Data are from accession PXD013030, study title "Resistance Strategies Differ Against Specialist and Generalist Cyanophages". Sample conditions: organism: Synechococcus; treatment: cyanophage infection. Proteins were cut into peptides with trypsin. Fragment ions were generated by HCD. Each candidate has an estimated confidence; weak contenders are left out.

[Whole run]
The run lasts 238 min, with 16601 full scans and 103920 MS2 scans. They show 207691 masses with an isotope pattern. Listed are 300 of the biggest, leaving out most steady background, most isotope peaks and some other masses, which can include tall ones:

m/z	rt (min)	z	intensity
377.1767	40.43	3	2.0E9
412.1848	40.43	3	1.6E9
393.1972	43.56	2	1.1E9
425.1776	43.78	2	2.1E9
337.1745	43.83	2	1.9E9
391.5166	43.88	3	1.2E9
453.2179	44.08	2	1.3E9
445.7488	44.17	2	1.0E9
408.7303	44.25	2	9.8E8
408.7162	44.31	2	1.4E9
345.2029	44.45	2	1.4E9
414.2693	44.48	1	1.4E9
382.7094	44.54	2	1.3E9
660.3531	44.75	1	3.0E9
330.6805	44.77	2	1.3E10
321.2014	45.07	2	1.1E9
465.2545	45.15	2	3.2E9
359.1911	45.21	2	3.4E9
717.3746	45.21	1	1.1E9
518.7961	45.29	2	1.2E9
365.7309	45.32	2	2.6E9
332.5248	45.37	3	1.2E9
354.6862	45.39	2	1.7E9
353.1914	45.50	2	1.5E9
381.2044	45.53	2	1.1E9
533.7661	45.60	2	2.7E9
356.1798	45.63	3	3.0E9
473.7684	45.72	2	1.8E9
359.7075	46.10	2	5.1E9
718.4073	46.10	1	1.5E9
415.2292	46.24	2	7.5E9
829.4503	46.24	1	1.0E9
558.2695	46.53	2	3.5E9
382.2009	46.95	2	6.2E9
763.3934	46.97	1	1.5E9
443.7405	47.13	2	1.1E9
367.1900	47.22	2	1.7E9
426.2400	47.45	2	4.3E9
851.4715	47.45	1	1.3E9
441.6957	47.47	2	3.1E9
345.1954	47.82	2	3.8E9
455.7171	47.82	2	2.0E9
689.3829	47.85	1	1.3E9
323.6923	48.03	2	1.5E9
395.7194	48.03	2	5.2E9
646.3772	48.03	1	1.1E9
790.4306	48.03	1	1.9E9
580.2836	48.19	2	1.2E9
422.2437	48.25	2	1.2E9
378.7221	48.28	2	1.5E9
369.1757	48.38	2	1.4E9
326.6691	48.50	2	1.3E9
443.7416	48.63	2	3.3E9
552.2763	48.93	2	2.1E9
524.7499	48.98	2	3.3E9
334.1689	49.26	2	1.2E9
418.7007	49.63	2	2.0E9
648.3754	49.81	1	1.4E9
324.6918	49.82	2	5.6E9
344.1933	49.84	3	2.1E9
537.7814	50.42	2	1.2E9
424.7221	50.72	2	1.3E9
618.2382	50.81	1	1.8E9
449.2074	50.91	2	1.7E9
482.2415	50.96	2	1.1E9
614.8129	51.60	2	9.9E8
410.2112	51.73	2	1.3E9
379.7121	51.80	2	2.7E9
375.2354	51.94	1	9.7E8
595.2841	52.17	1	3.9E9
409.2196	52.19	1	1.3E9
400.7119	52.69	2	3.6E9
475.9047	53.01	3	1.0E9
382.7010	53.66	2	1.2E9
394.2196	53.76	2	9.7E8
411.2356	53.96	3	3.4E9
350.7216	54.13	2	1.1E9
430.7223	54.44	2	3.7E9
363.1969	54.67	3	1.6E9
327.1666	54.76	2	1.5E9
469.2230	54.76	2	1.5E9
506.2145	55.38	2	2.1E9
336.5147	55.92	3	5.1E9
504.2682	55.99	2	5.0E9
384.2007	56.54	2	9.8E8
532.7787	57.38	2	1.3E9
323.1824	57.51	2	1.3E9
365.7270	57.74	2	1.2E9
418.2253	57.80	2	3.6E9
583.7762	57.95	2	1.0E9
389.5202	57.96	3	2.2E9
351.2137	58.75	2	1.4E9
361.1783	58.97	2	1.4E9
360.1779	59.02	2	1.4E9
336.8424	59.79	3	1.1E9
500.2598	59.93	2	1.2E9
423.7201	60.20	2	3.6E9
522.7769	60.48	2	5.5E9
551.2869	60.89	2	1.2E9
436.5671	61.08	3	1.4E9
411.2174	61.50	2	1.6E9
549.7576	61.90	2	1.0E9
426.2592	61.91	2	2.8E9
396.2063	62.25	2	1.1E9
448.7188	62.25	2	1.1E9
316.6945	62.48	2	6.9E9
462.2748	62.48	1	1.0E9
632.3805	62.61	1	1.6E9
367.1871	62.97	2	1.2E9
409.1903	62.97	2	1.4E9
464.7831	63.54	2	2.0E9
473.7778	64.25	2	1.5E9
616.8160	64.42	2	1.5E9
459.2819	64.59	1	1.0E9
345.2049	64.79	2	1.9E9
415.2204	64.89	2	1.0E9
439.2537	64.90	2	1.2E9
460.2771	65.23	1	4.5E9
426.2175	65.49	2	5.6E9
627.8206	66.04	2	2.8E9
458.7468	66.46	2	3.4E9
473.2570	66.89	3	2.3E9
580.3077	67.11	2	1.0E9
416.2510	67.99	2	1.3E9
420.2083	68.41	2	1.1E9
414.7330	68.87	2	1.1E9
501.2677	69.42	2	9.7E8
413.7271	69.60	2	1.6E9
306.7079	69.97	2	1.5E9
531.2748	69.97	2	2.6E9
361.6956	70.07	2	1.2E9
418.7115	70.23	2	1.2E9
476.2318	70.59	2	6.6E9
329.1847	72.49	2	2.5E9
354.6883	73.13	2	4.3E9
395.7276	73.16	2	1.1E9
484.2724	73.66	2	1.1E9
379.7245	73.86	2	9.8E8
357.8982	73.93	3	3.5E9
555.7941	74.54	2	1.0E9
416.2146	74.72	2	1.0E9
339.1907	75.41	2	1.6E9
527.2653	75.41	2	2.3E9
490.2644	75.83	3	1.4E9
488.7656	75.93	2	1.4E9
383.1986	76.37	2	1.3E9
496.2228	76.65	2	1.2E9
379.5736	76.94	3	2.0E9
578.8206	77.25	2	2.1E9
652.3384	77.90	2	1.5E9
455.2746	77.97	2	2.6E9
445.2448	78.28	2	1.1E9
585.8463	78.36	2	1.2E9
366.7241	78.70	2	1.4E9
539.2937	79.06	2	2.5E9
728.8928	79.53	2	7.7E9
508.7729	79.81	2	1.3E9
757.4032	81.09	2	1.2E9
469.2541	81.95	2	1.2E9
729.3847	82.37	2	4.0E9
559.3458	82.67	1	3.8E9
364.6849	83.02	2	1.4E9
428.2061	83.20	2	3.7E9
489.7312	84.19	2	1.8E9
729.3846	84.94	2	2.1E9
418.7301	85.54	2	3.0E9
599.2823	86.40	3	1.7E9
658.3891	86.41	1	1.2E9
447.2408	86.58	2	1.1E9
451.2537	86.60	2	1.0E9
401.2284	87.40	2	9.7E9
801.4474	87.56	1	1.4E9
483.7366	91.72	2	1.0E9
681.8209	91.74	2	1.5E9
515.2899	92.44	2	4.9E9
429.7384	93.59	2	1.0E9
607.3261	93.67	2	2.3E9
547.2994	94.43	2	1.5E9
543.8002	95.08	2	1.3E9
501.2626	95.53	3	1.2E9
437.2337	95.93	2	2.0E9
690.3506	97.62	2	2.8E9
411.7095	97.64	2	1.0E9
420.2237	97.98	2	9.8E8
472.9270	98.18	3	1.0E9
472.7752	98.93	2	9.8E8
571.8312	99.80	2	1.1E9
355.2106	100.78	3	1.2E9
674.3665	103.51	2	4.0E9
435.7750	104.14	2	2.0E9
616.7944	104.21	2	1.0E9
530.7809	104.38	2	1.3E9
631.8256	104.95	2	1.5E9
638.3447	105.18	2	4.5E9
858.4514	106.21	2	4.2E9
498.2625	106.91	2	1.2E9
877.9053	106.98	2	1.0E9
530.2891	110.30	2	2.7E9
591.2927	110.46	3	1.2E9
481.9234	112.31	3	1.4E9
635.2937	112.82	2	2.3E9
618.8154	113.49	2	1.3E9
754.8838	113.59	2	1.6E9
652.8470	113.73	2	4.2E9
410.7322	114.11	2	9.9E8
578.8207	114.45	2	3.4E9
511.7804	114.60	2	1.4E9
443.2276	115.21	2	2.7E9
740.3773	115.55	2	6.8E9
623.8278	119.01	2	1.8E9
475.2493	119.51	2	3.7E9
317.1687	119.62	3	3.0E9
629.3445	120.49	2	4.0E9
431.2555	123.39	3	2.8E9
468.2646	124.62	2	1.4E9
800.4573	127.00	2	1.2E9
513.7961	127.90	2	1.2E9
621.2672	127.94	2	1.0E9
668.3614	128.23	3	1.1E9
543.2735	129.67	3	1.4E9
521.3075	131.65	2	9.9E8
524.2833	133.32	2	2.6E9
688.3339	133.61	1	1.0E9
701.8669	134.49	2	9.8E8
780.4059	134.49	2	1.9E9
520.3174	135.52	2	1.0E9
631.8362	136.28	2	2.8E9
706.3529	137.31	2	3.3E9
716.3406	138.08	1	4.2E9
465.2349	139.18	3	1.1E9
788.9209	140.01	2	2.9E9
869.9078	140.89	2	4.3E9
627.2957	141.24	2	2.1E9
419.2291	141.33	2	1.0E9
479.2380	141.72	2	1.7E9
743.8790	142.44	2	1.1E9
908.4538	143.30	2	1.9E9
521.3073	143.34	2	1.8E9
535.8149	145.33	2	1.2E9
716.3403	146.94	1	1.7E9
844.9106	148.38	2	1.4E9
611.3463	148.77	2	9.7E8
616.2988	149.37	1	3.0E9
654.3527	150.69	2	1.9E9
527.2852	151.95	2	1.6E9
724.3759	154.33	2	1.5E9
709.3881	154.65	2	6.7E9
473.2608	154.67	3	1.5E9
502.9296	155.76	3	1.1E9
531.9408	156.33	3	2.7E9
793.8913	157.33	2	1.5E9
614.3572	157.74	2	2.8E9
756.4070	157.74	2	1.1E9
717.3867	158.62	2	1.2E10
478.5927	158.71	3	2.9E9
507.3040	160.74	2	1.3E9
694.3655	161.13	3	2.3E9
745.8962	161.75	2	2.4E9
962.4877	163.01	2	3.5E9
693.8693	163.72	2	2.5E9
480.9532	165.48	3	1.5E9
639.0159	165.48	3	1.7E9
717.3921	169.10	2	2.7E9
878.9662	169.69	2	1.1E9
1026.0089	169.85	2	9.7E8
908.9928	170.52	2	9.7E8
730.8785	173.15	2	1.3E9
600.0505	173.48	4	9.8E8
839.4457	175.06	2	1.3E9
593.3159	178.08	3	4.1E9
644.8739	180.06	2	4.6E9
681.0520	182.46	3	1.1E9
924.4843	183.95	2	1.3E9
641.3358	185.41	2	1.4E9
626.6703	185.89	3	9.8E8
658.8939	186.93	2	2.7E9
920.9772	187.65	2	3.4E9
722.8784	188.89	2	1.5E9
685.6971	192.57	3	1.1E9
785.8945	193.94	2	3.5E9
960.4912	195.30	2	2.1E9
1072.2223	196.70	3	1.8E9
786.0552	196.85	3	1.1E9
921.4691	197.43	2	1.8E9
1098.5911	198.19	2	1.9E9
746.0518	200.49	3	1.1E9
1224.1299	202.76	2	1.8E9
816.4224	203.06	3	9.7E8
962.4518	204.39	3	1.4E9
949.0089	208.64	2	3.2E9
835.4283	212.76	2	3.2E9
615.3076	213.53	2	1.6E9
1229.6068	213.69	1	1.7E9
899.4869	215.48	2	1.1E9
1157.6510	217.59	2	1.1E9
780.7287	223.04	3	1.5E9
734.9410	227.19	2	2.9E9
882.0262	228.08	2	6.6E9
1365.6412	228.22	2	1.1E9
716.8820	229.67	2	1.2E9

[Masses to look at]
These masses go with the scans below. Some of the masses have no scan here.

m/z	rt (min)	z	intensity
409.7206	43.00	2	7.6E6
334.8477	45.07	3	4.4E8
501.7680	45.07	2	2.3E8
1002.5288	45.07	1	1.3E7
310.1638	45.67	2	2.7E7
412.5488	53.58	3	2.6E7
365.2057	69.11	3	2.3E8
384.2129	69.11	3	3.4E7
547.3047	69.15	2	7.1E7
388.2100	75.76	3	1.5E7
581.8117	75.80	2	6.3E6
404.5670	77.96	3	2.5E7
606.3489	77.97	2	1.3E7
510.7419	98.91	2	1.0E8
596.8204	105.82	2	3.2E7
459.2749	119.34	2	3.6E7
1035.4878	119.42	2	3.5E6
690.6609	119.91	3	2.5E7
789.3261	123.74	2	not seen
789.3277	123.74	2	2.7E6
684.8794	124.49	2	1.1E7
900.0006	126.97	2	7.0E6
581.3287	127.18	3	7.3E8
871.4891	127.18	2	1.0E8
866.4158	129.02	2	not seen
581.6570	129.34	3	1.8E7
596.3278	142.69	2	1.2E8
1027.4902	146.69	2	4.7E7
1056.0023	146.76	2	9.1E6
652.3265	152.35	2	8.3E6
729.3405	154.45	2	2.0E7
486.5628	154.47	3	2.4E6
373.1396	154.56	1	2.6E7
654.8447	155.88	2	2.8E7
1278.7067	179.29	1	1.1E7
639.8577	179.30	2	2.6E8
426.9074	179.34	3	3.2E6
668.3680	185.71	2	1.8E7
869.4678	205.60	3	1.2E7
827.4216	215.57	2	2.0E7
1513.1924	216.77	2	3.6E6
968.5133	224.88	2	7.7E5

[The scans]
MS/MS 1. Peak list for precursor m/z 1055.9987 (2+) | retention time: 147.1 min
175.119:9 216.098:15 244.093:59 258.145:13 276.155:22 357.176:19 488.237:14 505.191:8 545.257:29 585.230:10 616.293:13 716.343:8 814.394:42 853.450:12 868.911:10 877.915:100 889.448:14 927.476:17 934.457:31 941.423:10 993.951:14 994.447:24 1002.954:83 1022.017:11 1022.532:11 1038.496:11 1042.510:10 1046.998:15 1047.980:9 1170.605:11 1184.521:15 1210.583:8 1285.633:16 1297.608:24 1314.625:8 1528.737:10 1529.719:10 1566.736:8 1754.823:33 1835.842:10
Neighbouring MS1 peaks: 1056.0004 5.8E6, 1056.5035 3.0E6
Likeliest peptide: [+57.0215]-GELPEGWDKDLPTAGPDEK (55%) / GE[+57.0215]LPEGWDKDLPTAGPDEK (15%) / something unlisted (30%)
The site of the modification is ambiguous.
Annotation (best match): 216.098 -> a2+, 244.093 -> b2+, 258.145 -> y2-H2O+, 276.155 -> y2+, 357.176 -> b3+, 488.237 -> y4+, 545.257 -> y5+, 585.230 -> internal PEGWD, 616.293 -> y6+, 814.394 -> y8+, 868.911 -> y16-H2O++, 877.915 -> y16++, 927.476 -> y9+, 934.457 -> y17++, 1042.510 -> y10+, 1046.998 -> precursor-H2O++, 1170.605 -> y11+, 1184.521 -> b10+, 1285.633 -> y12+, 1297.608 -> b11+, 1528.737 -> y14+, 1566.736 -> b14+, 1754.823 -> y16+, 1835.842 -> b17+

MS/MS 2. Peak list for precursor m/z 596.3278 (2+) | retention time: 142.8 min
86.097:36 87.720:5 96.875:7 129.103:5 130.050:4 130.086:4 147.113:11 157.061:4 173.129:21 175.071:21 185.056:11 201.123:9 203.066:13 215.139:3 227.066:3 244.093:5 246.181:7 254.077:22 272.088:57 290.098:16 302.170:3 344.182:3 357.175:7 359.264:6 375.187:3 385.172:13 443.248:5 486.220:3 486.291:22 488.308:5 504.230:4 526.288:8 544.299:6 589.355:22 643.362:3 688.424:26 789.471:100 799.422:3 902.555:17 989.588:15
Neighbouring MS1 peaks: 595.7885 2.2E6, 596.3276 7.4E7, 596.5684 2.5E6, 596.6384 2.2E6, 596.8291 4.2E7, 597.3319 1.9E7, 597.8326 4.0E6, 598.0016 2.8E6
Likeliest peptide: DSSITVTELVK (99%)
Annotation: 86.097 -> L/I immonium, 129.103 -> y1-H2O+, 130.086 -> y1-NH3+, 147.113 -> y1+, 173.129 -> internal SI-CO, 175.071 -> a2+, 185.056 -> b2-H2O+, 201.123 -> internal SI, 203.066 -> b2+, 215.139 -> internal IT, 246.181 -> y2+, 272.088 -> b3-H2O+, 290.098 -> b3+, 302.170 -> internal SIT, 344.182 -> internal TEL, 359.264 -> y3+, 385.172 -> b4-H2O+, 443.248 -> internal VTEL, 486.220 -> b5-H2O+, 486.291 -> y9-H2O++, 488.308 -> y4+, 504.230 -> b5+, 589.355 -> y5+, 688.424 -> y6+, 789.471 -> y7+, 902.555 -> y8+, 989.588 -> y9+

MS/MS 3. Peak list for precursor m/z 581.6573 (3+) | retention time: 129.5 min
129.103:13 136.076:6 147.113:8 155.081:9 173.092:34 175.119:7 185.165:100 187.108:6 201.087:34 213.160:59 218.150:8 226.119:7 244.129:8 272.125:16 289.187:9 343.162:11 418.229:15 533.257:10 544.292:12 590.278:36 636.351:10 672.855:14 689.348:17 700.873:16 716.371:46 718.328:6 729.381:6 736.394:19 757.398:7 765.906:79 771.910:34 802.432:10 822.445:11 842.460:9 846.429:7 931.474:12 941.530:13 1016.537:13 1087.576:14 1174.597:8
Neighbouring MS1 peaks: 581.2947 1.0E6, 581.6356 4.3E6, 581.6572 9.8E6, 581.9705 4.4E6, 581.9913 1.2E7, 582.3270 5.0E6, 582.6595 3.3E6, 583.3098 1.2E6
Likeliest peptide: VIVSGIDKELVGN[+0.9840]EAAK (99%)
Annotation: 129.103 -> y1-H2O+, 147.113 -> y1+, 173.092 -> internal EA-CO, 185.165 -> a2+, 187.108 -> internal VS, 201.087 -> internal EA, 213.160 -> b2+, 218.150 -> y2+, 244.129 -> internal DK, 272.125 -> internal VGN[+0.9840], 289.187 -> y3+, 418.229 -> y4+, 533.257 -> y5+, 590.278 -> y6+, 672.855 -> y13++, 689.348 -> y7+, 716.371 -> y14++, 757.398 -> y15-NH3++, 765.906 -> y15++, 802.432 -> y8+, 822.445 -> y16++, 931.474 -> y9+, 941.530 -> b9+, 1174.597 -> y11+

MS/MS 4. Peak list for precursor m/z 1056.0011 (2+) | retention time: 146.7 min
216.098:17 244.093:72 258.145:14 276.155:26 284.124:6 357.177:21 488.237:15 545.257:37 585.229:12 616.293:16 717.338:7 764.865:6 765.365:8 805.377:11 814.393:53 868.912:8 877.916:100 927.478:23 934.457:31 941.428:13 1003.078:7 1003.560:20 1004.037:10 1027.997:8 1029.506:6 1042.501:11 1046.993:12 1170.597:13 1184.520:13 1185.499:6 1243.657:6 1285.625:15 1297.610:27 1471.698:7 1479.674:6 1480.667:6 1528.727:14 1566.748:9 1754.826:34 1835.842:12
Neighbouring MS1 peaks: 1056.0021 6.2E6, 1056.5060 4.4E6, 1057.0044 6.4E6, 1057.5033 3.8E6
Likeliest peptide: [+57.0215]-GELPEGWDKDLPTAGPDEK (50%) / GE[+57.0215]LPEGWDKDLPTAGPDEK (20%) / something unlisted (30%)
The site of the modification is ambiguous.
Annotation (best match): 216.098 -> a2+, 244.093 -> b2+, 258.145 -> y2-H2O+, 276.155 -> y2+, 284.124 -> internal PEG, 357.177 -> b3+, 488.237 -> y4+, 545.257 -> y5+, 585.229 -> internal PEGWD, 616.293 -> y6+, 717.338 -> y7+, 764.865 -> y14++, 765.365 -> y14++ isotope, 814.393 -> y8+, 868.912 -> y16-H2O++, 877.916 -> y16++, 927.478 -> y9+, 934.457 -> y17++, 1042.501 -> y10+, 1046.993 -> precursor-H2O++, 1170.597 -> y11+, 1184.520 -> b10+, 1285.625 -> y12+, 1297.610 -> b11+, 1471.698 -> y13+, 1528.727 -> y14+, 1566.748 -> b14+, 1754.826 -> y16+, 1835.842 -> b17+

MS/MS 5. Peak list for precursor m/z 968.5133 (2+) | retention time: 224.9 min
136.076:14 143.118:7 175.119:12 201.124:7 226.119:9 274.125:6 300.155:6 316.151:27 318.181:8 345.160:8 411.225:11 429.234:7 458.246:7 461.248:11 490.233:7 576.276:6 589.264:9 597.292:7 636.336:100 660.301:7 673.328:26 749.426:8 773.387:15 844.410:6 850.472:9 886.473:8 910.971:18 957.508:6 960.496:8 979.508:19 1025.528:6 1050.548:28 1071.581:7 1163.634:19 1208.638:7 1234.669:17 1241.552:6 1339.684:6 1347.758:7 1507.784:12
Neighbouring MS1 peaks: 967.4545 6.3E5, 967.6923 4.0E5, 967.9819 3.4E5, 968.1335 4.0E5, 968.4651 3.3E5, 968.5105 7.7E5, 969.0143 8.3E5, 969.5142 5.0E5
Likeliest peptide: SDLIC[+57.0215]LALAETIPQYTK (99%)
Annotation: 136.076 -> Y immonium, 226.119 -> internal PQ, 316.151 -> b3+, 345.160 -> internal C[+57.0215]LA, 411.225 -> y3+, 429.234 -> b4+, 458.246 -> internal IC[+57.0215]LA, 490.233 -> internal PQYT, 589.264 -> b5+, 636.336 -> y5+, 749.426 -> y6+, 773.387 -> b7+, 850.472 -> y7+, 886.473 -> b8+, 957.508 -> b9+, 979.508 -> y8+, 1050.548 -> y9+, 1163.634 -> y10+, 1234.669 -> y11+, 1347.758 -> y12+, 1507.784 -> y13+

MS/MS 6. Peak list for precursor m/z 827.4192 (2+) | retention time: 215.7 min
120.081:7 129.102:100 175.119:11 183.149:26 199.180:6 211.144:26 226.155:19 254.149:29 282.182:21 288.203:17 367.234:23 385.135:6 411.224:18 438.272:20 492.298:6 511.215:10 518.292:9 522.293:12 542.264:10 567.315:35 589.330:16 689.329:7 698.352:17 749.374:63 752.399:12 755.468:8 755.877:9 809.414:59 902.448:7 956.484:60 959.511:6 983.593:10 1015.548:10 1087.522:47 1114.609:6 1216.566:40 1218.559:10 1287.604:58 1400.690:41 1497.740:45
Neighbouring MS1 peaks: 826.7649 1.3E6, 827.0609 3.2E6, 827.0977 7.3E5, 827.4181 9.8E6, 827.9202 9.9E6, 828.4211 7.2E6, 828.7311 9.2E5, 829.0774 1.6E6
Likeliest peptide: unknown

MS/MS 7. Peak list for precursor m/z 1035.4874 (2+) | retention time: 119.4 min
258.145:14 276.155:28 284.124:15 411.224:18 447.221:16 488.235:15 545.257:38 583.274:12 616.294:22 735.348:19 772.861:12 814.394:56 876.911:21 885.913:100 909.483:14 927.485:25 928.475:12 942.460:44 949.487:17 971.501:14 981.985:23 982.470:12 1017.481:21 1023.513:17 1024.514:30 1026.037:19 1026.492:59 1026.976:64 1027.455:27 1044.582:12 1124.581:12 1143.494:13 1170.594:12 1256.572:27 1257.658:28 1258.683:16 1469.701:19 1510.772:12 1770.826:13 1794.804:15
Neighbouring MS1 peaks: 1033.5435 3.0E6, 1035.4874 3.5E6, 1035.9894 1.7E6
Likeliest peptide: GELPEGW[+15.9949]DKDLPTAGPDEK (75%) / something unlisted (25%)
Annotation: 258.145 -> y2-H2O+, 276.155 -> y2+, 284.124 -> internal PEG, 488.235 -> y4+, 545.257 -> y5+, 583.274 -> b6+, 616.294 -> y6+, 735.348 -> y13-H2O++, 772.861 -> y14++, 814.394 -> y8+, 876.911 -> y16-H2O++, 885.913 -> y16++, 927.485 -> y9+, 942.460 -> y17++, 1026.492 -> precursor-H2O++, 1026.976 -> precursor-NH3++, 1143.494 -> b10+, 1170.594 -> y11+, 1256.572 -> b11+, 1469.701 -> y13-H2O+, 1770.826 -> y16+, 1794.804 -> b17+

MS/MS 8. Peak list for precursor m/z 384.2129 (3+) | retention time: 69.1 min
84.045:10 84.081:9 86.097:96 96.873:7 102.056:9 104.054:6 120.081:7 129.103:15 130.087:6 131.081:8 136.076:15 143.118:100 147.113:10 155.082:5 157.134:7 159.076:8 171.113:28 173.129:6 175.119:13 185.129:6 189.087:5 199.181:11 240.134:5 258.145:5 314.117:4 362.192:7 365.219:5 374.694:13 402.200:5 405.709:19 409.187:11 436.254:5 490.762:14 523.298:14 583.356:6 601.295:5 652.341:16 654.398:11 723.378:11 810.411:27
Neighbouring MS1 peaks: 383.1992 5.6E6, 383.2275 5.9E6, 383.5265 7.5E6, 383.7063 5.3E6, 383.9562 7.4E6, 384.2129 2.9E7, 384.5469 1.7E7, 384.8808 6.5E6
Likeliest peptide: AVGLSAEYK[+57.0215]R (75%) / something unlisted (25%)
Annotation: 84.045 -> E-H2O immonium, 86.097 -> L/I immonium, 102.056 -> E immonium, 131.081 -> internal SA-CO, 136.076 -> Y immonium, 143.118 -> a2+, 159.076 -> internal SA, 171.113 -> b2+, 175.119 -> y1+, 240.134 -> internal GLS-H2O, 258.145 -> internal GLS, 362.192 -> y5++, 405.709 -> y6++, 490.762 -> y8++, 523.298 -> y3+, 652.341 -> y4+, 723.378 -> y5+, 810.411 -> y6+

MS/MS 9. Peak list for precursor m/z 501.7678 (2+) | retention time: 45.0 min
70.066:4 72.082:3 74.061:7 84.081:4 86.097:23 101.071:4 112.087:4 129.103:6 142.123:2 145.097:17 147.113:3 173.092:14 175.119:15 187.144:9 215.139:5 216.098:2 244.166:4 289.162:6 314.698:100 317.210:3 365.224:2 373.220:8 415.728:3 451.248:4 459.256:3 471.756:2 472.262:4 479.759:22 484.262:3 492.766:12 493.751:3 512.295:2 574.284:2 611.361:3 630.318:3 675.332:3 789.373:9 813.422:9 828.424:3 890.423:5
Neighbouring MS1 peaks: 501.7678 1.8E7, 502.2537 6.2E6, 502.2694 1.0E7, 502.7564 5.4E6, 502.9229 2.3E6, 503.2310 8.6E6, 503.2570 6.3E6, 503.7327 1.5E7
Likeliest peptide: TASDVRPTR (90%)
Annotation: 70.066 -> P immonium, 72.082 -> V immonium, 74.061 -> a1+, 112.087 -> R-NH3 immonium, 145.097 -> a2+, 173.092 -> b2+, 175.119 -> y1+, 314.698 -> y5++, 373.220 -> y3+, 415.728 -> y7++, 451.248 -> y8++, 492.766 -> precursor-H2O++, 512.295 -> y4-NH3+, 611.361 -> y5-NH3+, 630.318 -> b6+, 813.422 -> y7-NH3+, 828.424 -> b8+

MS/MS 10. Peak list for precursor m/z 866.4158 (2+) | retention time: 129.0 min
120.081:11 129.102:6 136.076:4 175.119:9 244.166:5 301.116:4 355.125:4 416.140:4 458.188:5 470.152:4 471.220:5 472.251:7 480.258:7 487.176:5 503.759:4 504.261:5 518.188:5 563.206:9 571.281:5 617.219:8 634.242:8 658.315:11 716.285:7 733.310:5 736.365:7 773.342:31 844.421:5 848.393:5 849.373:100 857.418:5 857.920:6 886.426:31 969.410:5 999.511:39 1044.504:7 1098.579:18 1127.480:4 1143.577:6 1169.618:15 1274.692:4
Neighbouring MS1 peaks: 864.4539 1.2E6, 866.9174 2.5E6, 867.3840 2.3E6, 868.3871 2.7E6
Likeliest peptide: FDDNAAVIIN[+0.9840]ADNNPK (99%)
Annotation: 120.081 -> F immonium, 129.102 -> y1-H2O+, 244.166 -> y2+, 301.116 -> internal DNA, 416.140 -> internal DDNA, 472.251 -> y4+, 563.206 -> b5+, 617.219 -> b6-NH3+, 634.242 -> b6+, 658.315 -> y6+, 716.285 -> b7-NH3+, 733.310 -> b7+, 773.342 -> y7+, 886.426 -> y8+, 999.511 -> y9+, 1098.579 -> y10+, 1169.618 -> y11+

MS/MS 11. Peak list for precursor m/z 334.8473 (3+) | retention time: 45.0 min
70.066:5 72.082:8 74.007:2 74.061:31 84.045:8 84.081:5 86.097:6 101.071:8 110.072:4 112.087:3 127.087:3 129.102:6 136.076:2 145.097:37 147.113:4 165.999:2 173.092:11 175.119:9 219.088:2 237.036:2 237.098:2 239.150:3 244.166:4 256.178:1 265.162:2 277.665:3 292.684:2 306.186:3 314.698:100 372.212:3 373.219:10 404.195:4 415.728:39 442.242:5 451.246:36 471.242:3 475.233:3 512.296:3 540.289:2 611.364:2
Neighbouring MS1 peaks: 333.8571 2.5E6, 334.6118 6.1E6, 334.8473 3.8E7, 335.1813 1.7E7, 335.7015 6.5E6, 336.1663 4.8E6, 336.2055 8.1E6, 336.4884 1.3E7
Same neutral mass as scan 9, in a different charge state and at about the same time. Shared peaks include scan 9's b2+, y1+, y3+, y5++, y7++ and y8++.
Likeliest peptide: TASDVRPTR (90%)
Annotation: 70.066 -> P immonium, 72.082 -> V immonium, 74.061 -> a1+, 112.087 -> R-NH3 immonium, 145.097 -> a2+, 173.092 -> b2+, 175.119 -> y1+, 256.178 -> internal VR, 265.162 -> y4++, 306.186 -> y5-NH3++, 314.698 -> y5++, 372.212 -> y6++, 373.219 -> y3+, 415.728 -> y7++, 442.242 -> y8-H2O++, 451.246 -> y8++, 512.296 -> y4-NH3+, 611.364 -> y5-NH3+

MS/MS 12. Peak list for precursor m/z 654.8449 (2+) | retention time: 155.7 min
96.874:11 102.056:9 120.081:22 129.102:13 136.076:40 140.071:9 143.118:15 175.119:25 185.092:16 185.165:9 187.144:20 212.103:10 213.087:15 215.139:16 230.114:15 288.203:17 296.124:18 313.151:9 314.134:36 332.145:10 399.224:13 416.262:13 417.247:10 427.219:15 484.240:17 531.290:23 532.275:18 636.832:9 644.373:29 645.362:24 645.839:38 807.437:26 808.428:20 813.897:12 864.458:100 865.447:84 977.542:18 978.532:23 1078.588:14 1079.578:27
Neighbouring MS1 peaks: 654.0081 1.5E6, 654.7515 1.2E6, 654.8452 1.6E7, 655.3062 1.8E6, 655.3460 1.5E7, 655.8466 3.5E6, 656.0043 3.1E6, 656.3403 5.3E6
Likeliest peptide: QTTLGYIDQ[+0.9840]LR (95%)
Annotation: 136.076 -> Y immonium, 175.119 -> y1+, 187.144 -> internal TL-CO, 212.103 -> b2-H2O+, 213.087 -> b2-NH3+, 215.139 -> internal TL, 230.114 -> b2+, 288.203 -> y2+, 313.151 -> b3-H2O+, 314.134 -> b3-NH3+, 417.247 -> y3+, 427.219 -> b4-NH3+, 484.240 -> b5-NH3+, 531.290 -> y9-H2O++, 532.275 -> y4+, 645.362 -> y5+, 645.839 -> precursor-H2O++, 808.428 -> y6+, 865.447 -> y7+, 978.532 -> y8+, 1079.578 -> y9+

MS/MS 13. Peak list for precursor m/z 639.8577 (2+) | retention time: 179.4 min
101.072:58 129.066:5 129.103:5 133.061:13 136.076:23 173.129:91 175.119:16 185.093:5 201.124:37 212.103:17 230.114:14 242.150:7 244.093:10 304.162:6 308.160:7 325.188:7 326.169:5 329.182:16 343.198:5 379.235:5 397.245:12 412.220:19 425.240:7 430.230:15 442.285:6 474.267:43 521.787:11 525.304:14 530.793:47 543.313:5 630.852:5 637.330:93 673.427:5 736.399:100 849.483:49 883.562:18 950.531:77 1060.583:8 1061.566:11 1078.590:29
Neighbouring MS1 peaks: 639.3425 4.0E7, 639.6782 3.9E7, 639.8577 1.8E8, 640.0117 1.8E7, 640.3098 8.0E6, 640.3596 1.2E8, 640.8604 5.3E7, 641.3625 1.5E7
Likeliest peptide: SLQTLVYGLER (99%)
Annotation: 101.072 -> Q immonium, 136.076 -> Y immonium, 173.129 -> a2+, 175.119 -> y1+, 201.124 -> b2+, 212.103 -> internal QT-H2O, 230.114 -> internal QT, 242.150 -> internal LQ, 304.162 -> y2+, 325.188 -> internal LQT-H2O, 329.182 -> b3+, 343.198 -> internal LQT, 412.220 -> b4-H2O+, 430.230 -> b4+, 474.267 -> y4+, 525.304 -> b5-H2O+, 530.793 -> y9-H2O++, 543.313 -> b5+, 630.852 -> precursor-H2O++, 637.330 -> y5+, 736.399 -> y6+, 849.483 -> y7+, 950.531 -> y8+, 1060.583 -> y9-H2O+, 1061.566 -> y9-NH3+, 1078.590 -> y9+

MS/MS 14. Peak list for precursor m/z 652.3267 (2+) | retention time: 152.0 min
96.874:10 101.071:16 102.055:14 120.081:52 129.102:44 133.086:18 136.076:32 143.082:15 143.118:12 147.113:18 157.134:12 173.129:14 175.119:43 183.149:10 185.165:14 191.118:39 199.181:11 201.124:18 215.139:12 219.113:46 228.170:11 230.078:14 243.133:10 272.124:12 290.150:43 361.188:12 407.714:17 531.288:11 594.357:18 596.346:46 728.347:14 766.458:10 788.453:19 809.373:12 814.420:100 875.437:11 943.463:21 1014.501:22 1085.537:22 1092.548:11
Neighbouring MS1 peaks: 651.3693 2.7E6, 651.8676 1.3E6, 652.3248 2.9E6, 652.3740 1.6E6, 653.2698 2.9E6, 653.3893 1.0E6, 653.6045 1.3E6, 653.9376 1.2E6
Likeliest peptide: AFAAEPWLQDR (99%)
Annotation: 101.071 -> Q immonium, 102.055 -> E immonium, 120.081 -> F immonium, 143.082 -> internal AA, 175.119 -> y1+, 191.118 -> a2+, 219.113 -> b2+, 272.124 -> internal AAE, 290.150 -> b3+, 361.188 -> b4+, 407.714 -> y6++, 531.288 -> y4+, 814.420 -> y6+, 943.463 -> y7+, 1014.501 -> b9+, 1085.537 -> y9+

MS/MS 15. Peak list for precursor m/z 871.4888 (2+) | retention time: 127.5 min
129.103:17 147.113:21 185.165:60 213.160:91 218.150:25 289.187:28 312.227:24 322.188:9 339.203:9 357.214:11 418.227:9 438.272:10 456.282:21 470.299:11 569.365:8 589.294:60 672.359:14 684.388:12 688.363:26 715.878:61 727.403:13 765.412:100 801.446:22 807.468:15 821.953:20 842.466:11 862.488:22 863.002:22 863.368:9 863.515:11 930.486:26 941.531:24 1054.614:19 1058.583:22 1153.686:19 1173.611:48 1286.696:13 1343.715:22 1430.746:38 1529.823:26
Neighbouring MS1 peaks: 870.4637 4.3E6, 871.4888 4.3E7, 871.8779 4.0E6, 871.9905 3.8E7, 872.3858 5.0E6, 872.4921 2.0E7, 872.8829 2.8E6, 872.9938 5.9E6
Compared with scan 3, the neutral mass is about 0.99 Da lighter. The peaks in common include scan 3's b2+, b9+, y1+, y2+, y3+ and y4+. Shifted by that mass: that scan's y6+ to 589.294, y7+ to 688.363, y8+ to 801.446, y9+ to 930.486, y11+ to 1173.611.
Likeliest peptide: VIVSGIDKELVGNEAAK (99%)
Annotation: 129.103 -> y1-H2O+, 147.113 -> y1+, 185.165 -> a2+, 213.160 -> b2+, 218.150 -> y2+, 289.187 -> y3+, 312.227 -> b3+, 357.214 -> internal IDK, 418.227 -> y4+, 438.272 -> b5-H2O+, 456.282 -> b5+, 470.299 -> internal KELV, 569.365 -> b6+, 589.294 -> y6+, 672.359 -> y13++, 684.388 -> b7+, 688.363 -> y7+, 715.878 -> y14++, 727.403 -> b14++, 765.412 -> y15++, 801.446 -> y8+, 821.953 -> y16++, 862.488 -> precursor-H2O++, 930.486 -> y9+, 941.531 -> b9+, 1054.614 -> b10+, 1058.583 -> y10+, 1153.686 -> b11+, 1173.611 -> y11+, 1286.696 -> y12+, 1343.715 -> y13+, 1430.746 -> y14+, 1529.823 -> y15+

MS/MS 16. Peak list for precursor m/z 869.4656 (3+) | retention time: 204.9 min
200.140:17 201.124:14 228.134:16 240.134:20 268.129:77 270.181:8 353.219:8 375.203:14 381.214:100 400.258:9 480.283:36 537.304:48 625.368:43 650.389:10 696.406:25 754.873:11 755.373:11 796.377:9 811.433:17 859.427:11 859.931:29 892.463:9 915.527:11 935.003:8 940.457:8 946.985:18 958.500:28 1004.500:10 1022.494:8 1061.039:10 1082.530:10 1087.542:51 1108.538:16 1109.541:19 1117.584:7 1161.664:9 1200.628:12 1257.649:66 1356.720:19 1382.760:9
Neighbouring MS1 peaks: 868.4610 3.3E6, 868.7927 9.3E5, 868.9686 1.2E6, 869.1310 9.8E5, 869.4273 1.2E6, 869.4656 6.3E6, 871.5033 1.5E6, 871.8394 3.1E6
Likeliest peptide: none found

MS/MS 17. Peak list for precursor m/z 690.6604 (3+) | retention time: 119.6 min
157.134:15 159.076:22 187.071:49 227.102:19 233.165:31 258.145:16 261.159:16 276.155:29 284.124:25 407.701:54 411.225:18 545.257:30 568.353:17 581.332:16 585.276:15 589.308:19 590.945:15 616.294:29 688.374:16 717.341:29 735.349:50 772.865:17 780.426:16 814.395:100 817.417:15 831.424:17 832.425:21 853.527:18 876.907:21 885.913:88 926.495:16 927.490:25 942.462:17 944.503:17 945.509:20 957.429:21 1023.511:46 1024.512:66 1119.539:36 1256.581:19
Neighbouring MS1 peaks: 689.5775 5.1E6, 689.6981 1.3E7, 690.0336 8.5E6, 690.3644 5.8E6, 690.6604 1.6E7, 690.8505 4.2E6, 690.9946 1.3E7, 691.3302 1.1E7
Likeliest peptide: GELPEGW[+15.9949]DKDLPTAGPDEK (70%) / something unlisted (30%)
Annotation: 159.076 -> a2+, 187.071 -> b2+, 227.102 -> internal PE, 258.145 -> y2-H2O+, 276.155 -> y2+, 284.124 -> internal PEG, 407.701 -> y8++, 545.257 -> y5+, 590.945 -> y16+++, 616.294 -> y6+, 717.341 -> y7+, 735.349 -> y13-H2O++, 772.865 -> y14++, 814.395 -> y8+, 876.907 -> y16-H2O++, 885.913 -> y16++, 942.462 -> y17++, 1256.581 -> b11+

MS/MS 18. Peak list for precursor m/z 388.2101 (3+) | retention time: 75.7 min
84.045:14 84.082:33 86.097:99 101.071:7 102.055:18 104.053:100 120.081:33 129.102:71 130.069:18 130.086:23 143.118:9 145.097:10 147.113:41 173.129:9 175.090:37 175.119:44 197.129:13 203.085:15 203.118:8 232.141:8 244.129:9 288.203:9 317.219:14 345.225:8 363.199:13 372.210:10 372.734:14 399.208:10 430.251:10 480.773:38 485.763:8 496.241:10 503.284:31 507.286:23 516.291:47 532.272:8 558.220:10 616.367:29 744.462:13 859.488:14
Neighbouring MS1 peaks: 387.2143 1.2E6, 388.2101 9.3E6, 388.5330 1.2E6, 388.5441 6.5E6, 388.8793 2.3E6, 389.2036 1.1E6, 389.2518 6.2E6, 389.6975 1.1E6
Likeliest peptide: MATDKLGEGIK (99%)
Annotation: 84.045 -> E-H2O immonium, 84.082 -> K-NH3 immonium, 86.097 -> L/I immonium, 102.055 -> E immonium, 104.053 -> M immonium, 129.102 -> y1-H2O+, 130.086 -> y1-NH3+, 147.113 -> y1+, 175.090 -> a2+, 203.085 -> b2+, 244.129 -> internal DK, 317.219 -> y3+, 372.734 -> y7++, 430.251 -> y8++, 480.773 -> y9++, 503.284 -> y5+, 507.286 -> y10-H2O++, 516.291 -> y10++, 616.367 -> y6+, 744.462 -> y7+, 859.488 -> y8+

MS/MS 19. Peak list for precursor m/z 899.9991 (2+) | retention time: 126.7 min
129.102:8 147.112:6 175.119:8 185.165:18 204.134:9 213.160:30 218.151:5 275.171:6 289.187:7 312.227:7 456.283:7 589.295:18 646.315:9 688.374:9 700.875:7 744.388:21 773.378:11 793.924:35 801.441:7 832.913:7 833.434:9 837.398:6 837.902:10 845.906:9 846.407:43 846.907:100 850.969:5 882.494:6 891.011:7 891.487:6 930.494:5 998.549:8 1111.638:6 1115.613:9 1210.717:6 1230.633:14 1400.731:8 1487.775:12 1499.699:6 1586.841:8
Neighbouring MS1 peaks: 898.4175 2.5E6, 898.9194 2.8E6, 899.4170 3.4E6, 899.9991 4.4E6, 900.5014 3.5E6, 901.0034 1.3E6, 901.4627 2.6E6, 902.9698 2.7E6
Against scan 15, this peptide measures about 57.02 Da heavier. Recurring here: scan 15's b3+, b5+, y1+, y2+, y3+, y6+, y8+ and y9+. Shifted by that mass: scan 15's b9+ to 998.549, b10+ to 1111.638, b11+ to 1210.717, y10+ to 1115.613, y11+ to 1230.633.
Likeliest peptide: VIVSGIDK[+57.0215]ELVGNEAAK (70%) / something unlisted (30%)
Annotation: 129.102 -> y1-H2O+, 147.112 -> y1+, 185.165 -> a2+, 213.160 -> b2+, 218.151 -> y2+, 289.187 -> y3+, 312.227 -> b3+, 456.283 -> b5+, 589.295 -> y6+, 700.875 -> y13++, 744.388 -> y14++, 793.924 -> y15++, 801.441 -> y8+, 891.487 -> precursor-NH3++, 930.494 -> y9+, 998.549 -> b9+, 1111.638 -> b10+, 1115.613 -> y10+, 1210.717 -> b11+, 1230.633 -> y11+, 1400.731 -> y13+, 1487.775 -> y14+, 1586.841 -> y15+

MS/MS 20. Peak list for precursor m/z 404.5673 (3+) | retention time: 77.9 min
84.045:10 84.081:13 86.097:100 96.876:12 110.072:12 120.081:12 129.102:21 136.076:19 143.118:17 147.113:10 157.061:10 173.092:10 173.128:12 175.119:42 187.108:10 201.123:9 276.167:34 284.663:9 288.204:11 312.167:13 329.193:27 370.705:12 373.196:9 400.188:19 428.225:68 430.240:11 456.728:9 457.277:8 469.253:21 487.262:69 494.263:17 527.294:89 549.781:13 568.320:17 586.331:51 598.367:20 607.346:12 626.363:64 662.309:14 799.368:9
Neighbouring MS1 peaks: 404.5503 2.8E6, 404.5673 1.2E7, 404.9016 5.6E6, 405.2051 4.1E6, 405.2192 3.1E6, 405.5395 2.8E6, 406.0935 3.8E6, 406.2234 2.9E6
Likeliest peptide: RGVDVVVGTPGR (99%)
Annotation: 175.119 -> y1+, 284.663 -> y6-H2O++, 312.167 -> y3-NH3+, 329.193 -> y3+, 428.225 -> b4+, 430.240 -> y4+, 469.253 -> y5-H2O+, 487.262 -> y5+, 527.294 -> b5+, 568.320 -> y6-H2O+, 586.331 -> y6+, 598.367 -> a6+, 626.363 -> b6+

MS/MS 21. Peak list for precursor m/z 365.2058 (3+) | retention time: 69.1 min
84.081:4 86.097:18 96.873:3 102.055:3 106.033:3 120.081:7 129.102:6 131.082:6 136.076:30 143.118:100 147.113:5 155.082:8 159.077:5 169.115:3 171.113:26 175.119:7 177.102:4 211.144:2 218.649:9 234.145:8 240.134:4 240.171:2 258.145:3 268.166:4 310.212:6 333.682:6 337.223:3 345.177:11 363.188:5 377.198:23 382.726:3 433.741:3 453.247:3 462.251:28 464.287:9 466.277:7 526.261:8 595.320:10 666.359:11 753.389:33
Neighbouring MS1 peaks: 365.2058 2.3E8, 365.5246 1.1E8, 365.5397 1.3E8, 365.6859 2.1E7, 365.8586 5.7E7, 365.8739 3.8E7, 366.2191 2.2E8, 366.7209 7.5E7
Likeliest peptide: AVGLSAEYKR (99%)
Annotation: 84.081 -> K-NH3 immonium, 86.097 -> L/I immonium, 102.055 -> E immonium, 131.082 -> internal SA-CO, 136.076 -> Y immonium, 143.118 -> a2+, 159.077 -> internal SA, 171.113 -> b2+, 175.119 -> y1+, 240.134 -> internal GLS-H2O, 258.145 -> internal GLS, 333.682 -> y5++, 377.198 -> y6++, 433.741 -> y7++, 453.247 -> y8-H2O++, 462.251 -> y8++, 466.277 -> y3+, 595.320 -> y4+, 666.359 -> y5+, 753.389 -> y6+

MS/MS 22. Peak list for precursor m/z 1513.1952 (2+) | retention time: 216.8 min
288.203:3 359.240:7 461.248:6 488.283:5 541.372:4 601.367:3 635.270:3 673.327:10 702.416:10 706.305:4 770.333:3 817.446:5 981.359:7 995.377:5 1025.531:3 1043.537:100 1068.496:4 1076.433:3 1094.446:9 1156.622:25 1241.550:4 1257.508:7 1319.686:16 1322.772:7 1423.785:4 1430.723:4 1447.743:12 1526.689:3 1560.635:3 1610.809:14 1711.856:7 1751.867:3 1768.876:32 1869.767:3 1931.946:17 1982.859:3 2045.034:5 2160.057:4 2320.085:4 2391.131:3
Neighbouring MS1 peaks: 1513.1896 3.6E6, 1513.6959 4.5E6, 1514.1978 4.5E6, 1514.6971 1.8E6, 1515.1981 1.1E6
Likeliest peptide: VYAGDEAC[+57.0215]DLYGTYQYLPEDTLEAIR (99%)
Annotation: 288.203 -> y2+, 359.240 -> y3+, 488.283 -> y4+, 601.367 -> y5+, 635.270 -> b6+, 702.416 -> y6+, 706.305 -> b7+, 817.446 -> y7+, 981.359 -> b9+, 1025.531 -> y9-H2O+, 1043.537 -> y9+, 1076.433 -> b10-H2O+, 1094.446 -> b10+, 1156.622 -> y10+, 1257.508 -> b11+, 1319.686 -> y11+, 1430.723 -> y12-NH3+, 1447.743 -> y12+, 1560.635 -> b14-H2O+, 1610.809 -> y13+, 1711.856 -> y14+, 1768.876 -> y15+, 1869.767 -> b16+, 1931.946 -> y16+, 1982.859 -> b17+, 2045.034 -> y17+, 2160.057 -> y18+, 2320.085 -> y19+, 2391.131 -> y20+

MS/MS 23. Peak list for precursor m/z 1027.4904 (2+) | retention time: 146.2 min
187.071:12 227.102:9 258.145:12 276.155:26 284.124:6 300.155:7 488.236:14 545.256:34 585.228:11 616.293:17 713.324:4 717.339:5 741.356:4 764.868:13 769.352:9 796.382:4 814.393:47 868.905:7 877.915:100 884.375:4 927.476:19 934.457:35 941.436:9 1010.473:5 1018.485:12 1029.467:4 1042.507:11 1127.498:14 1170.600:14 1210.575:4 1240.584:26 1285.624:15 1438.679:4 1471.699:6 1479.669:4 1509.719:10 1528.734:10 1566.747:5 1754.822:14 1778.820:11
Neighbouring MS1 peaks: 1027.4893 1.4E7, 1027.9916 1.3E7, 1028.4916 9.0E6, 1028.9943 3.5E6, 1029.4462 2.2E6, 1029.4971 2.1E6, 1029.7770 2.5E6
Likeliest peptide: GELPEGWDKDLPTAGPDEK (99%)
Annotation: 187.071 -> b2+, 227.102 -> internal PE, 258.145 -> y2-H2O+, 276.155 -> y2+, 284.124 -> internal PEG, 300.155 -> b3+, 488.236 -> y4+, 545.256 -> y5+, 585.228 -> internal PEGWD, 616.293 -> y6+, 713.324 -> internal PEGWDK, 717.339 -> y7+, 741.356 -> a7+, 764.868 -> y14++, 769.352 -> b7+, 796.382 -> y8-H2O+, 814.393 -> y8+, 868.905 -> y16-H2O++, 877.915 -> y16++, 884.375 -> b8+, 927.476 -> y9+, 934.457 -> y17++, 1018.485 -> precursor-H2O++, 1042.507 -> y10+, 1127.498 -> b10+, 1170.600 -> y11+, 1240.584 -> b11+, 1285.624 -> y12+, 1438.679 -> b13+, 1471.699 -> y13+, 1509.719 -> b14+, 1528.734 -> y14+, 1566.747 -> b15+, 1754.822 -> y16+, 1778.820 -> b17+

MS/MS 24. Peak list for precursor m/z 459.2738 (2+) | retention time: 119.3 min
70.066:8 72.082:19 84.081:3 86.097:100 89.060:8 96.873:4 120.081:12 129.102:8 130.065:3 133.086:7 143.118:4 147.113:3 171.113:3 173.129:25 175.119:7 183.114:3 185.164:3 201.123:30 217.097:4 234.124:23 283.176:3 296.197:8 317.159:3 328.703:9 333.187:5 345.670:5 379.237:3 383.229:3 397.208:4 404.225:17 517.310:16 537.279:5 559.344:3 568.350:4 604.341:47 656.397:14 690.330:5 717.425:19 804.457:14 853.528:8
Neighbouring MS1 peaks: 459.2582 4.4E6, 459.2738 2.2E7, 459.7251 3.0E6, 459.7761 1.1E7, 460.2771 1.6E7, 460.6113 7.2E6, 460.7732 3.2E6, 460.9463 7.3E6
Likeliest peptide: LSISLASAR (99%)
Annotation: 86.097 -> L/I immonium, 173.129 -> a2+, 175.119 -> y1+, 183.114 -> b2-H2O+, 201.123 -> b2+, 296.197 -> b3-H2O+, 333.187 -> y3+, 383.229 -> b4-H2O+, 404.225 -> y4+, 517.310 -> y5+, 604.341 -> y6+, 717.425 -> y7+, 804.457 -> y8+

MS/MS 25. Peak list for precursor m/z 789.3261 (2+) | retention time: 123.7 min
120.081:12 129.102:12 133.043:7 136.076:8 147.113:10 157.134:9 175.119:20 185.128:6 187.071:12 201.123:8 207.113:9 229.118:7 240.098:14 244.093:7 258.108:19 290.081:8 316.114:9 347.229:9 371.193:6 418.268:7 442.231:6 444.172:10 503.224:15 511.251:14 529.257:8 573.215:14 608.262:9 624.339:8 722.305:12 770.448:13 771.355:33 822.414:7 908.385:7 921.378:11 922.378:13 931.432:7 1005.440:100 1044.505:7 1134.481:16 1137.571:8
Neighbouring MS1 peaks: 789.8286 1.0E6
Likeliest peptide: ADEQEPWNC[+57.0215]C[+57.0215]IR (99%)
Annotation: 133.043 -> C(cam) immonium, 175.119 -> y1+, 187.071 -> b2+, 240.098 -> internal EQ-H2O, 258.108 -> internal EQ, 316.114 -> b3+, 444.172 -> b4+, 503.224 -> y7++, 573.215 -> b5+, 608.262 -> y4+, 722.305 -> y5+, 908.385 -> y6+, 1005.440 -> y7+, 1134.481 -> y8+

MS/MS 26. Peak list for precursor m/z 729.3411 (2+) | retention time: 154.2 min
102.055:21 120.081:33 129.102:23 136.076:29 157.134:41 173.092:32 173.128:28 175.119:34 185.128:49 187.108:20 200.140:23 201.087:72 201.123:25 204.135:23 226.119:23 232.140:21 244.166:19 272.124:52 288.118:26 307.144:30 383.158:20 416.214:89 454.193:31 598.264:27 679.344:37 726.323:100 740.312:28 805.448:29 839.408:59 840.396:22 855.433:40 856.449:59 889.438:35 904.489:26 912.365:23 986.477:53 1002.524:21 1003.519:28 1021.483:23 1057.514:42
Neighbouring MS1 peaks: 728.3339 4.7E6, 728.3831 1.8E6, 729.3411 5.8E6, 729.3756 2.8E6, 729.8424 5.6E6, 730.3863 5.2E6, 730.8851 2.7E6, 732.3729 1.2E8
Likeliest peptide: EAAEAFLGASGFC[+57.0215]K (99%)
Annotation: 102.055 -> a1+, 120.081 -> F immonium, 129.102 -> y1-H2O+, 173.092 -> a2+, 201.087 -> b2+, 272.124 -> b3+, 307.144 -> y2+, 383.158 -> b4-H2O+, 454.193 -> b5-H2O+, 598.264 -> y5+, 726.323 -> y7+, 839.408 -> y8+, 986.477 -> y9+, 1057.514 -> y10+

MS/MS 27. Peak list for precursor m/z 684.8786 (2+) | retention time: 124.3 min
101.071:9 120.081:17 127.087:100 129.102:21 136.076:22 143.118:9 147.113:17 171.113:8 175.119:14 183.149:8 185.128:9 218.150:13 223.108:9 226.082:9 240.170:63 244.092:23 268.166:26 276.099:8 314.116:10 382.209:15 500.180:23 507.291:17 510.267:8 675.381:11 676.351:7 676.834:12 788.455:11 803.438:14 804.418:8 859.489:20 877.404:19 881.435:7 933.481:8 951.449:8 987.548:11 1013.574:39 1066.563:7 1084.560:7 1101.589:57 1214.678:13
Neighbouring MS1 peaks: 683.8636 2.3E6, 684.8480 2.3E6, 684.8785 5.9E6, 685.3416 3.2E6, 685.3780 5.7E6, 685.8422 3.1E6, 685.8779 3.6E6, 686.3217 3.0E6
Likeliest peptide: APVNQAEIQASIK (40%) / something unlisted (60%)
Annotation: 101.071 -> Q immonium, 129.102 -> y1-H2O+, 147.113 -> y1+, 240.170 -> a3+, 268.166 -> b3+, 382.209 -> b4+, 510.267 -> b5+, 788.455 -> y7+, 859.489 -> y8+, 933.481 -> b9-H2O+, 987.548 -> y9+, 1084.560 -> y10-NH3+, 1101.589 -> y10+

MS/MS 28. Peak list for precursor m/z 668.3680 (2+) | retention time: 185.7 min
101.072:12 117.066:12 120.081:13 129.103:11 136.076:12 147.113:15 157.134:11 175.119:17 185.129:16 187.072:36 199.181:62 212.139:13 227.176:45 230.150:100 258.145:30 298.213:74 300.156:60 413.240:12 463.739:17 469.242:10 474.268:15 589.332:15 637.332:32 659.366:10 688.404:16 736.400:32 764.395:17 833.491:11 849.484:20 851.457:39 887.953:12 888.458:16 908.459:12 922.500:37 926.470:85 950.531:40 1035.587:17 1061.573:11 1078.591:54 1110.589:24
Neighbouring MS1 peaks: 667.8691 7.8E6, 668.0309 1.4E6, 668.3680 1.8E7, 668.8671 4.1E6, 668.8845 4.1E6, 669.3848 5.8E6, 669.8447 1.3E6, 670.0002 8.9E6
Compared with scan 13, this peptide measures about 57.02 Da heavier. Shared peaks include that scan's y1+, y4+, y5+, y6+, y7+, y8+ and y9+. Shifted by that mass: that scan's b2+ to 258.145.
Likeliest peptide: [+57.0215]-SLQTLVYGLER (50%) / something unlisted (50%)
Annotation: 101.072 -> Q immonium, 117.066 -> a1+, 136.076 -> Y immonium, 175.119 -> y1+, 230.150 -> a2+, 258.145 -> b2+, 300.156 -> internal GLE, 469.242 -> b4-H2O+, 474.268 -> y4+, 637.332 -> y5+, 659.366 -> precursor-H2O++, 736.400 -> y6+, 849.484 -> y7+, 950.531 -> y8+, 1061.573 -> y9-NH3+, 1078.591 -> y9+

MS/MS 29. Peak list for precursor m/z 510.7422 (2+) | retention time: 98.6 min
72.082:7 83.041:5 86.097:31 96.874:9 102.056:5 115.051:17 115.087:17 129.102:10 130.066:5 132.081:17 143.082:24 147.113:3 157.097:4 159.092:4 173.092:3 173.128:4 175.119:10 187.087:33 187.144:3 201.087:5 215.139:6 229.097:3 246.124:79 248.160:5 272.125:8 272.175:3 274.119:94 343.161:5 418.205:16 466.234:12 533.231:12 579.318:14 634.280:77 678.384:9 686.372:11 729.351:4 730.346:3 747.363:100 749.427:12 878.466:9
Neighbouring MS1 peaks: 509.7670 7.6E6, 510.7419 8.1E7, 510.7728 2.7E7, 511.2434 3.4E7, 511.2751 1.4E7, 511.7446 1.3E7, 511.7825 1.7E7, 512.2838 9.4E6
Likeliest peptide: SWITDNER (99%)
Annotation: 86.097 -> L/I immonium, 102.056 -> E immonium, 159.092 -> W immonium, 175.119 -> y1+, 187.144 -> internal IT-CO, 215.139 -> internal IT, 246.124 -> a2+, 274.119 -> b2+, 418.205 -> y3+, 533.231 -> y4+, 634.280 -> y5+, 729.351 -> y6-H2O+, 747.363 -> y6+

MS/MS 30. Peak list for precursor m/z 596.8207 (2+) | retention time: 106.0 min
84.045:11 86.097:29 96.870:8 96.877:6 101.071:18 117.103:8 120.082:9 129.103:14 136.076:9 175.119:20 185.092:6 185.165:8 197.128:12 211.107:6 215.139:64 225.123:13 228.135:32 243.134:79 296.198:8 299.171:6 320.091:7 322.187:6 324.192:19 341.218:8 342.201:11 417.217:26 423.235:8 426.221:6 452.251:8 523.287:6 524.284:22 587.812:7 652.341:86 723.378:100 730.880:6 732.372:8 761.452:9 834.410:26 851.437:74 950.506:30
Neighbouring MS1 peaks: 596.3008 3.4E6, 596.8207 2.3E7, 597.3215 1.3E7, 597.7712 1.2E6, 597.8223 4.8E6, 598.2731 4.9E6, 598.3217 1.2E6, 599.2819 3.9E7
Likeliest peptide: ELVQAGATTFR (99%)
Annotation: 84.045 -> E-H2O immonium, 86.097 -> L/I immonium, 101.071 -> Q immonium, 120.082 -> F immonium, 175.119 -> y1+, 215.139 -> a2+, 225.123 -> b2-H2O+, 228.135 -> internal VQ, 243.134 -> b2+, 299.171 -> internal VQA, 322.187 -> y2+, 324.192 -> b3-H2O+, 341.218 -> internal LVQ, 342.201 -> b3+, 417.217 -> y8-H2O++, 423.235 -> y3+, 426.221 -> y8++, 452.251 -> b4-H2O+, 523.287 -> b5-H2O+, 524.284 -> y4+, 587.812 -> precursor-H2O++, 652.341 -> y6+, 723.378 -> y7+, 834.410 -> y8-NH3+, 851.437 -> y8+, 950.506 -> y9+

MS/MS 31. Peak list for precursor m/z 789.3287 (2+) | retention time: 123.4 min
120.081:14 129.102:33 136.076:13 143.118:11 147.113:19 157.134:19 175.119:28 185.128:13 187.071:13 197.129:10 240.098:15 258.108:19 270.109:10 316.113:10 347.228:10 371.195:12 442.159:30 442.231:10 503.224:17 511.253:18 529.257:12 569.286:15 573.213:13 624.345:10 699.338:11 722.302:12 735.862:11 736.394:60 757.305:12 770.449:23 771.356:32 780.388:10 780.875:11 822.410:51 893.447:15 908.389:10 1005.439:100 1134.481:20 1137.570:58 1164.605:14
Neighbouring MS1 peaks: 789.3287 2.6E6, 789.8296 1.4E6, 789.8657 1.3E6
Same precursor as scan 25 and at about the same time. Recurring here: scan 25's b3+, b5+, y1+, y5+, y6+, y7+, y7++ and y8+.
Likeliest peptide: ADEQEPWNC[+57.0215]C[+57.0215]IR (99%)
Annotation: 175.119 -> y1+, 187.071 -> b2+, 316.113 -> b3+, 503.224 -> y7++, 573.213 -> b5+, 722.302 -> y5+, 908.389 -> y6+, 1005.439 -> y7+, 1134.481 -> y8+

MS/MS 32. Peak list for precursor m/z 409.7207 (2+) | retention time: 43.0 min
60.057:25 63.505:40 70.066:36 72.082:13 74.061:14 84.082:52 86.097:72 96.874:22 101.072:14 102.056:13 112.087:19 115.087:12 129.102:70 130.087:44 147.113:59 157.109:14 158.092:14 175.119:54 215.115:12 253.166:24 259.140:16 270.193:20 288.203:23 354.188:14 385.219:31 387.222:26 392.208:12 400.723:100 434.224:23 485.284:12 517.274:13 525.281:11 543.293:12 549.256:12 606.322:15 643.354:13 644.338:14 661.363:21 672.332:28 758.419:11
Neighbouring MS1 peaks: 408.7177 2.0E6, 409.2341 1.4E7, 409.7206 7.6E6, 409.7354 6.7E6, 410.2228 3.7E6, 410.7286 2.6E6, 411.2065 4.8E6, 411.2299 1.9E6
Likeliest peptide: IRN[+0.9840]ASEK (95%)
Annotation: 84.082 -> K-NH3 immonium, 86.097 -> L/I immonium, 102.056 -> E immonium, 112.087 -> R-NH3 immonium, 129.102 -> y1-H2O+, 130.087 -> y1-NH3+, 147.113 -> y1+, 253.166 -> b2-NH3+, 270.193 -> b2+, 385.219 -> b3+, 434.224 -> y4+, 525.281 -> b5-H2O+, 543.293 -> b5+, 549.256 -> y5+, 644.338 -> a6+, 672.332 -> b6+

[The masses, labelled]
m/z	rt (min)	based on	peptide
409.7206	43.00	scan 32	IRN[+0.9840]ASEK
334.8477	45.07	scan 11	TASDVRPTR
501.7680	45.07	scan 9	TASDVRPTR
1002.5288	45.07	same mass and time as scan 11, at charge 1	TASDVRPTR
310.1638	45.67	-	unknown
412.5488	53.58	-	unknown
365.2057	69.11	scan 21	AVGLSAEYKR
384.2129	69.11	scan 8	AVGLSAEYK[+57.0215]R (uncertain)
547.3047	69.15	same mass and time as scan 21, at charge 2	AVGLSAEYKR
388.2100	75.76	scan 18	MATDKLGEGIK
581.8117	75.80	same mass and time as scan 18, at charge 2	MATDKLGEGIK
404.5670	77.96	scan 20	RGVDVVVGTPGR
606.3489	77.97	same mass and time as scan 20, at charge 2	RGVDVVVGTPGR
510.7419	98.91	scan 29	SWITDNER
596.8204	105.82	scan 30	ELVQAGATTFR
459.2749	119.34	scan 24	LSISLASAR
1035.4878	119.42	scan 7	GELPEGW[+15.9949]DKDLPTAGPDEK (uncertain)
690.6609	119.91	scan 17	GELPEGW[+15.9949]DKDLPTAGPDEK (uncertain)
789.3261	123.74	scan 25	ADEQEPWNC[+57.0215]C[+57.0215]IR
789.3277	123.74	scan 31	ADEQEPWNC[+57.0215]C[+57.0215]IR
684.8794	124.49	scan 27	APVNQAEIQASIK (only a guess)
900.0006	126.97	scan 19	VIVSGIDK[+57.0215]ELVGNEAAK (uncertain)
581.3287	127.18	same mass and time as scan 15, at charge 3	VIVSGIDKELVGNEAAK
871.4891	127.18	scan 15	VIVSGIDKELVGNEAAK
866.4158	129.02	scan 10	FDDNAAVIIN[+0.9840]ADNNPK
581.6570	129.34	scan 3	VIVSGIDKELVGN[+0.9840]EAAK
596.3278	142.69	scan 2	DSSITVTELVK
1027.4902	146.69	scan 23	GELPEGWDKDLPTAGPDEK
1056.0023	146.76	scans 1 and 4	[+57.0215]-GELPEGWDKDLPTAGPDEK (uncertain)
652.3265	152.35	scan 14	AFAAEPWLQDR
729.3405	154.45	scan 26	EAAEAFLGASGFC[+57.0215]K
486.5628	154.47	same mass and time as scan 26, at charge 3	EAAEAFLGASGFC[+57.0215]K
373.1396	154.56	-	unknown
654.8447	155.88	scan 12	QTTLGYIDQ[+0.9840]LR
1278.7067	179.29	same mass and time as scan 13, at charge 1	SLQTLVYGLER
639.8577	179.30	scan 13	SLQTLVYGLER
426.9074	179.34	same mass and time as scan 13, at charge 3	SLQTLVYGLER
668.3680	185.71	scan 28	[+57.0215]-SLQTLVYGLER (uncertain)
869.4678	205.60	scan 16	unknown
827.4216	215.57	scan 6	unknown
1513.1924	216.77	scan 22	VYAGDEAC[+57.0215]DLYGTYQYLPEDTLEAIR
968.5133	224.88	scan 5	SDLIC[+57.0215]LALAETIPQYTK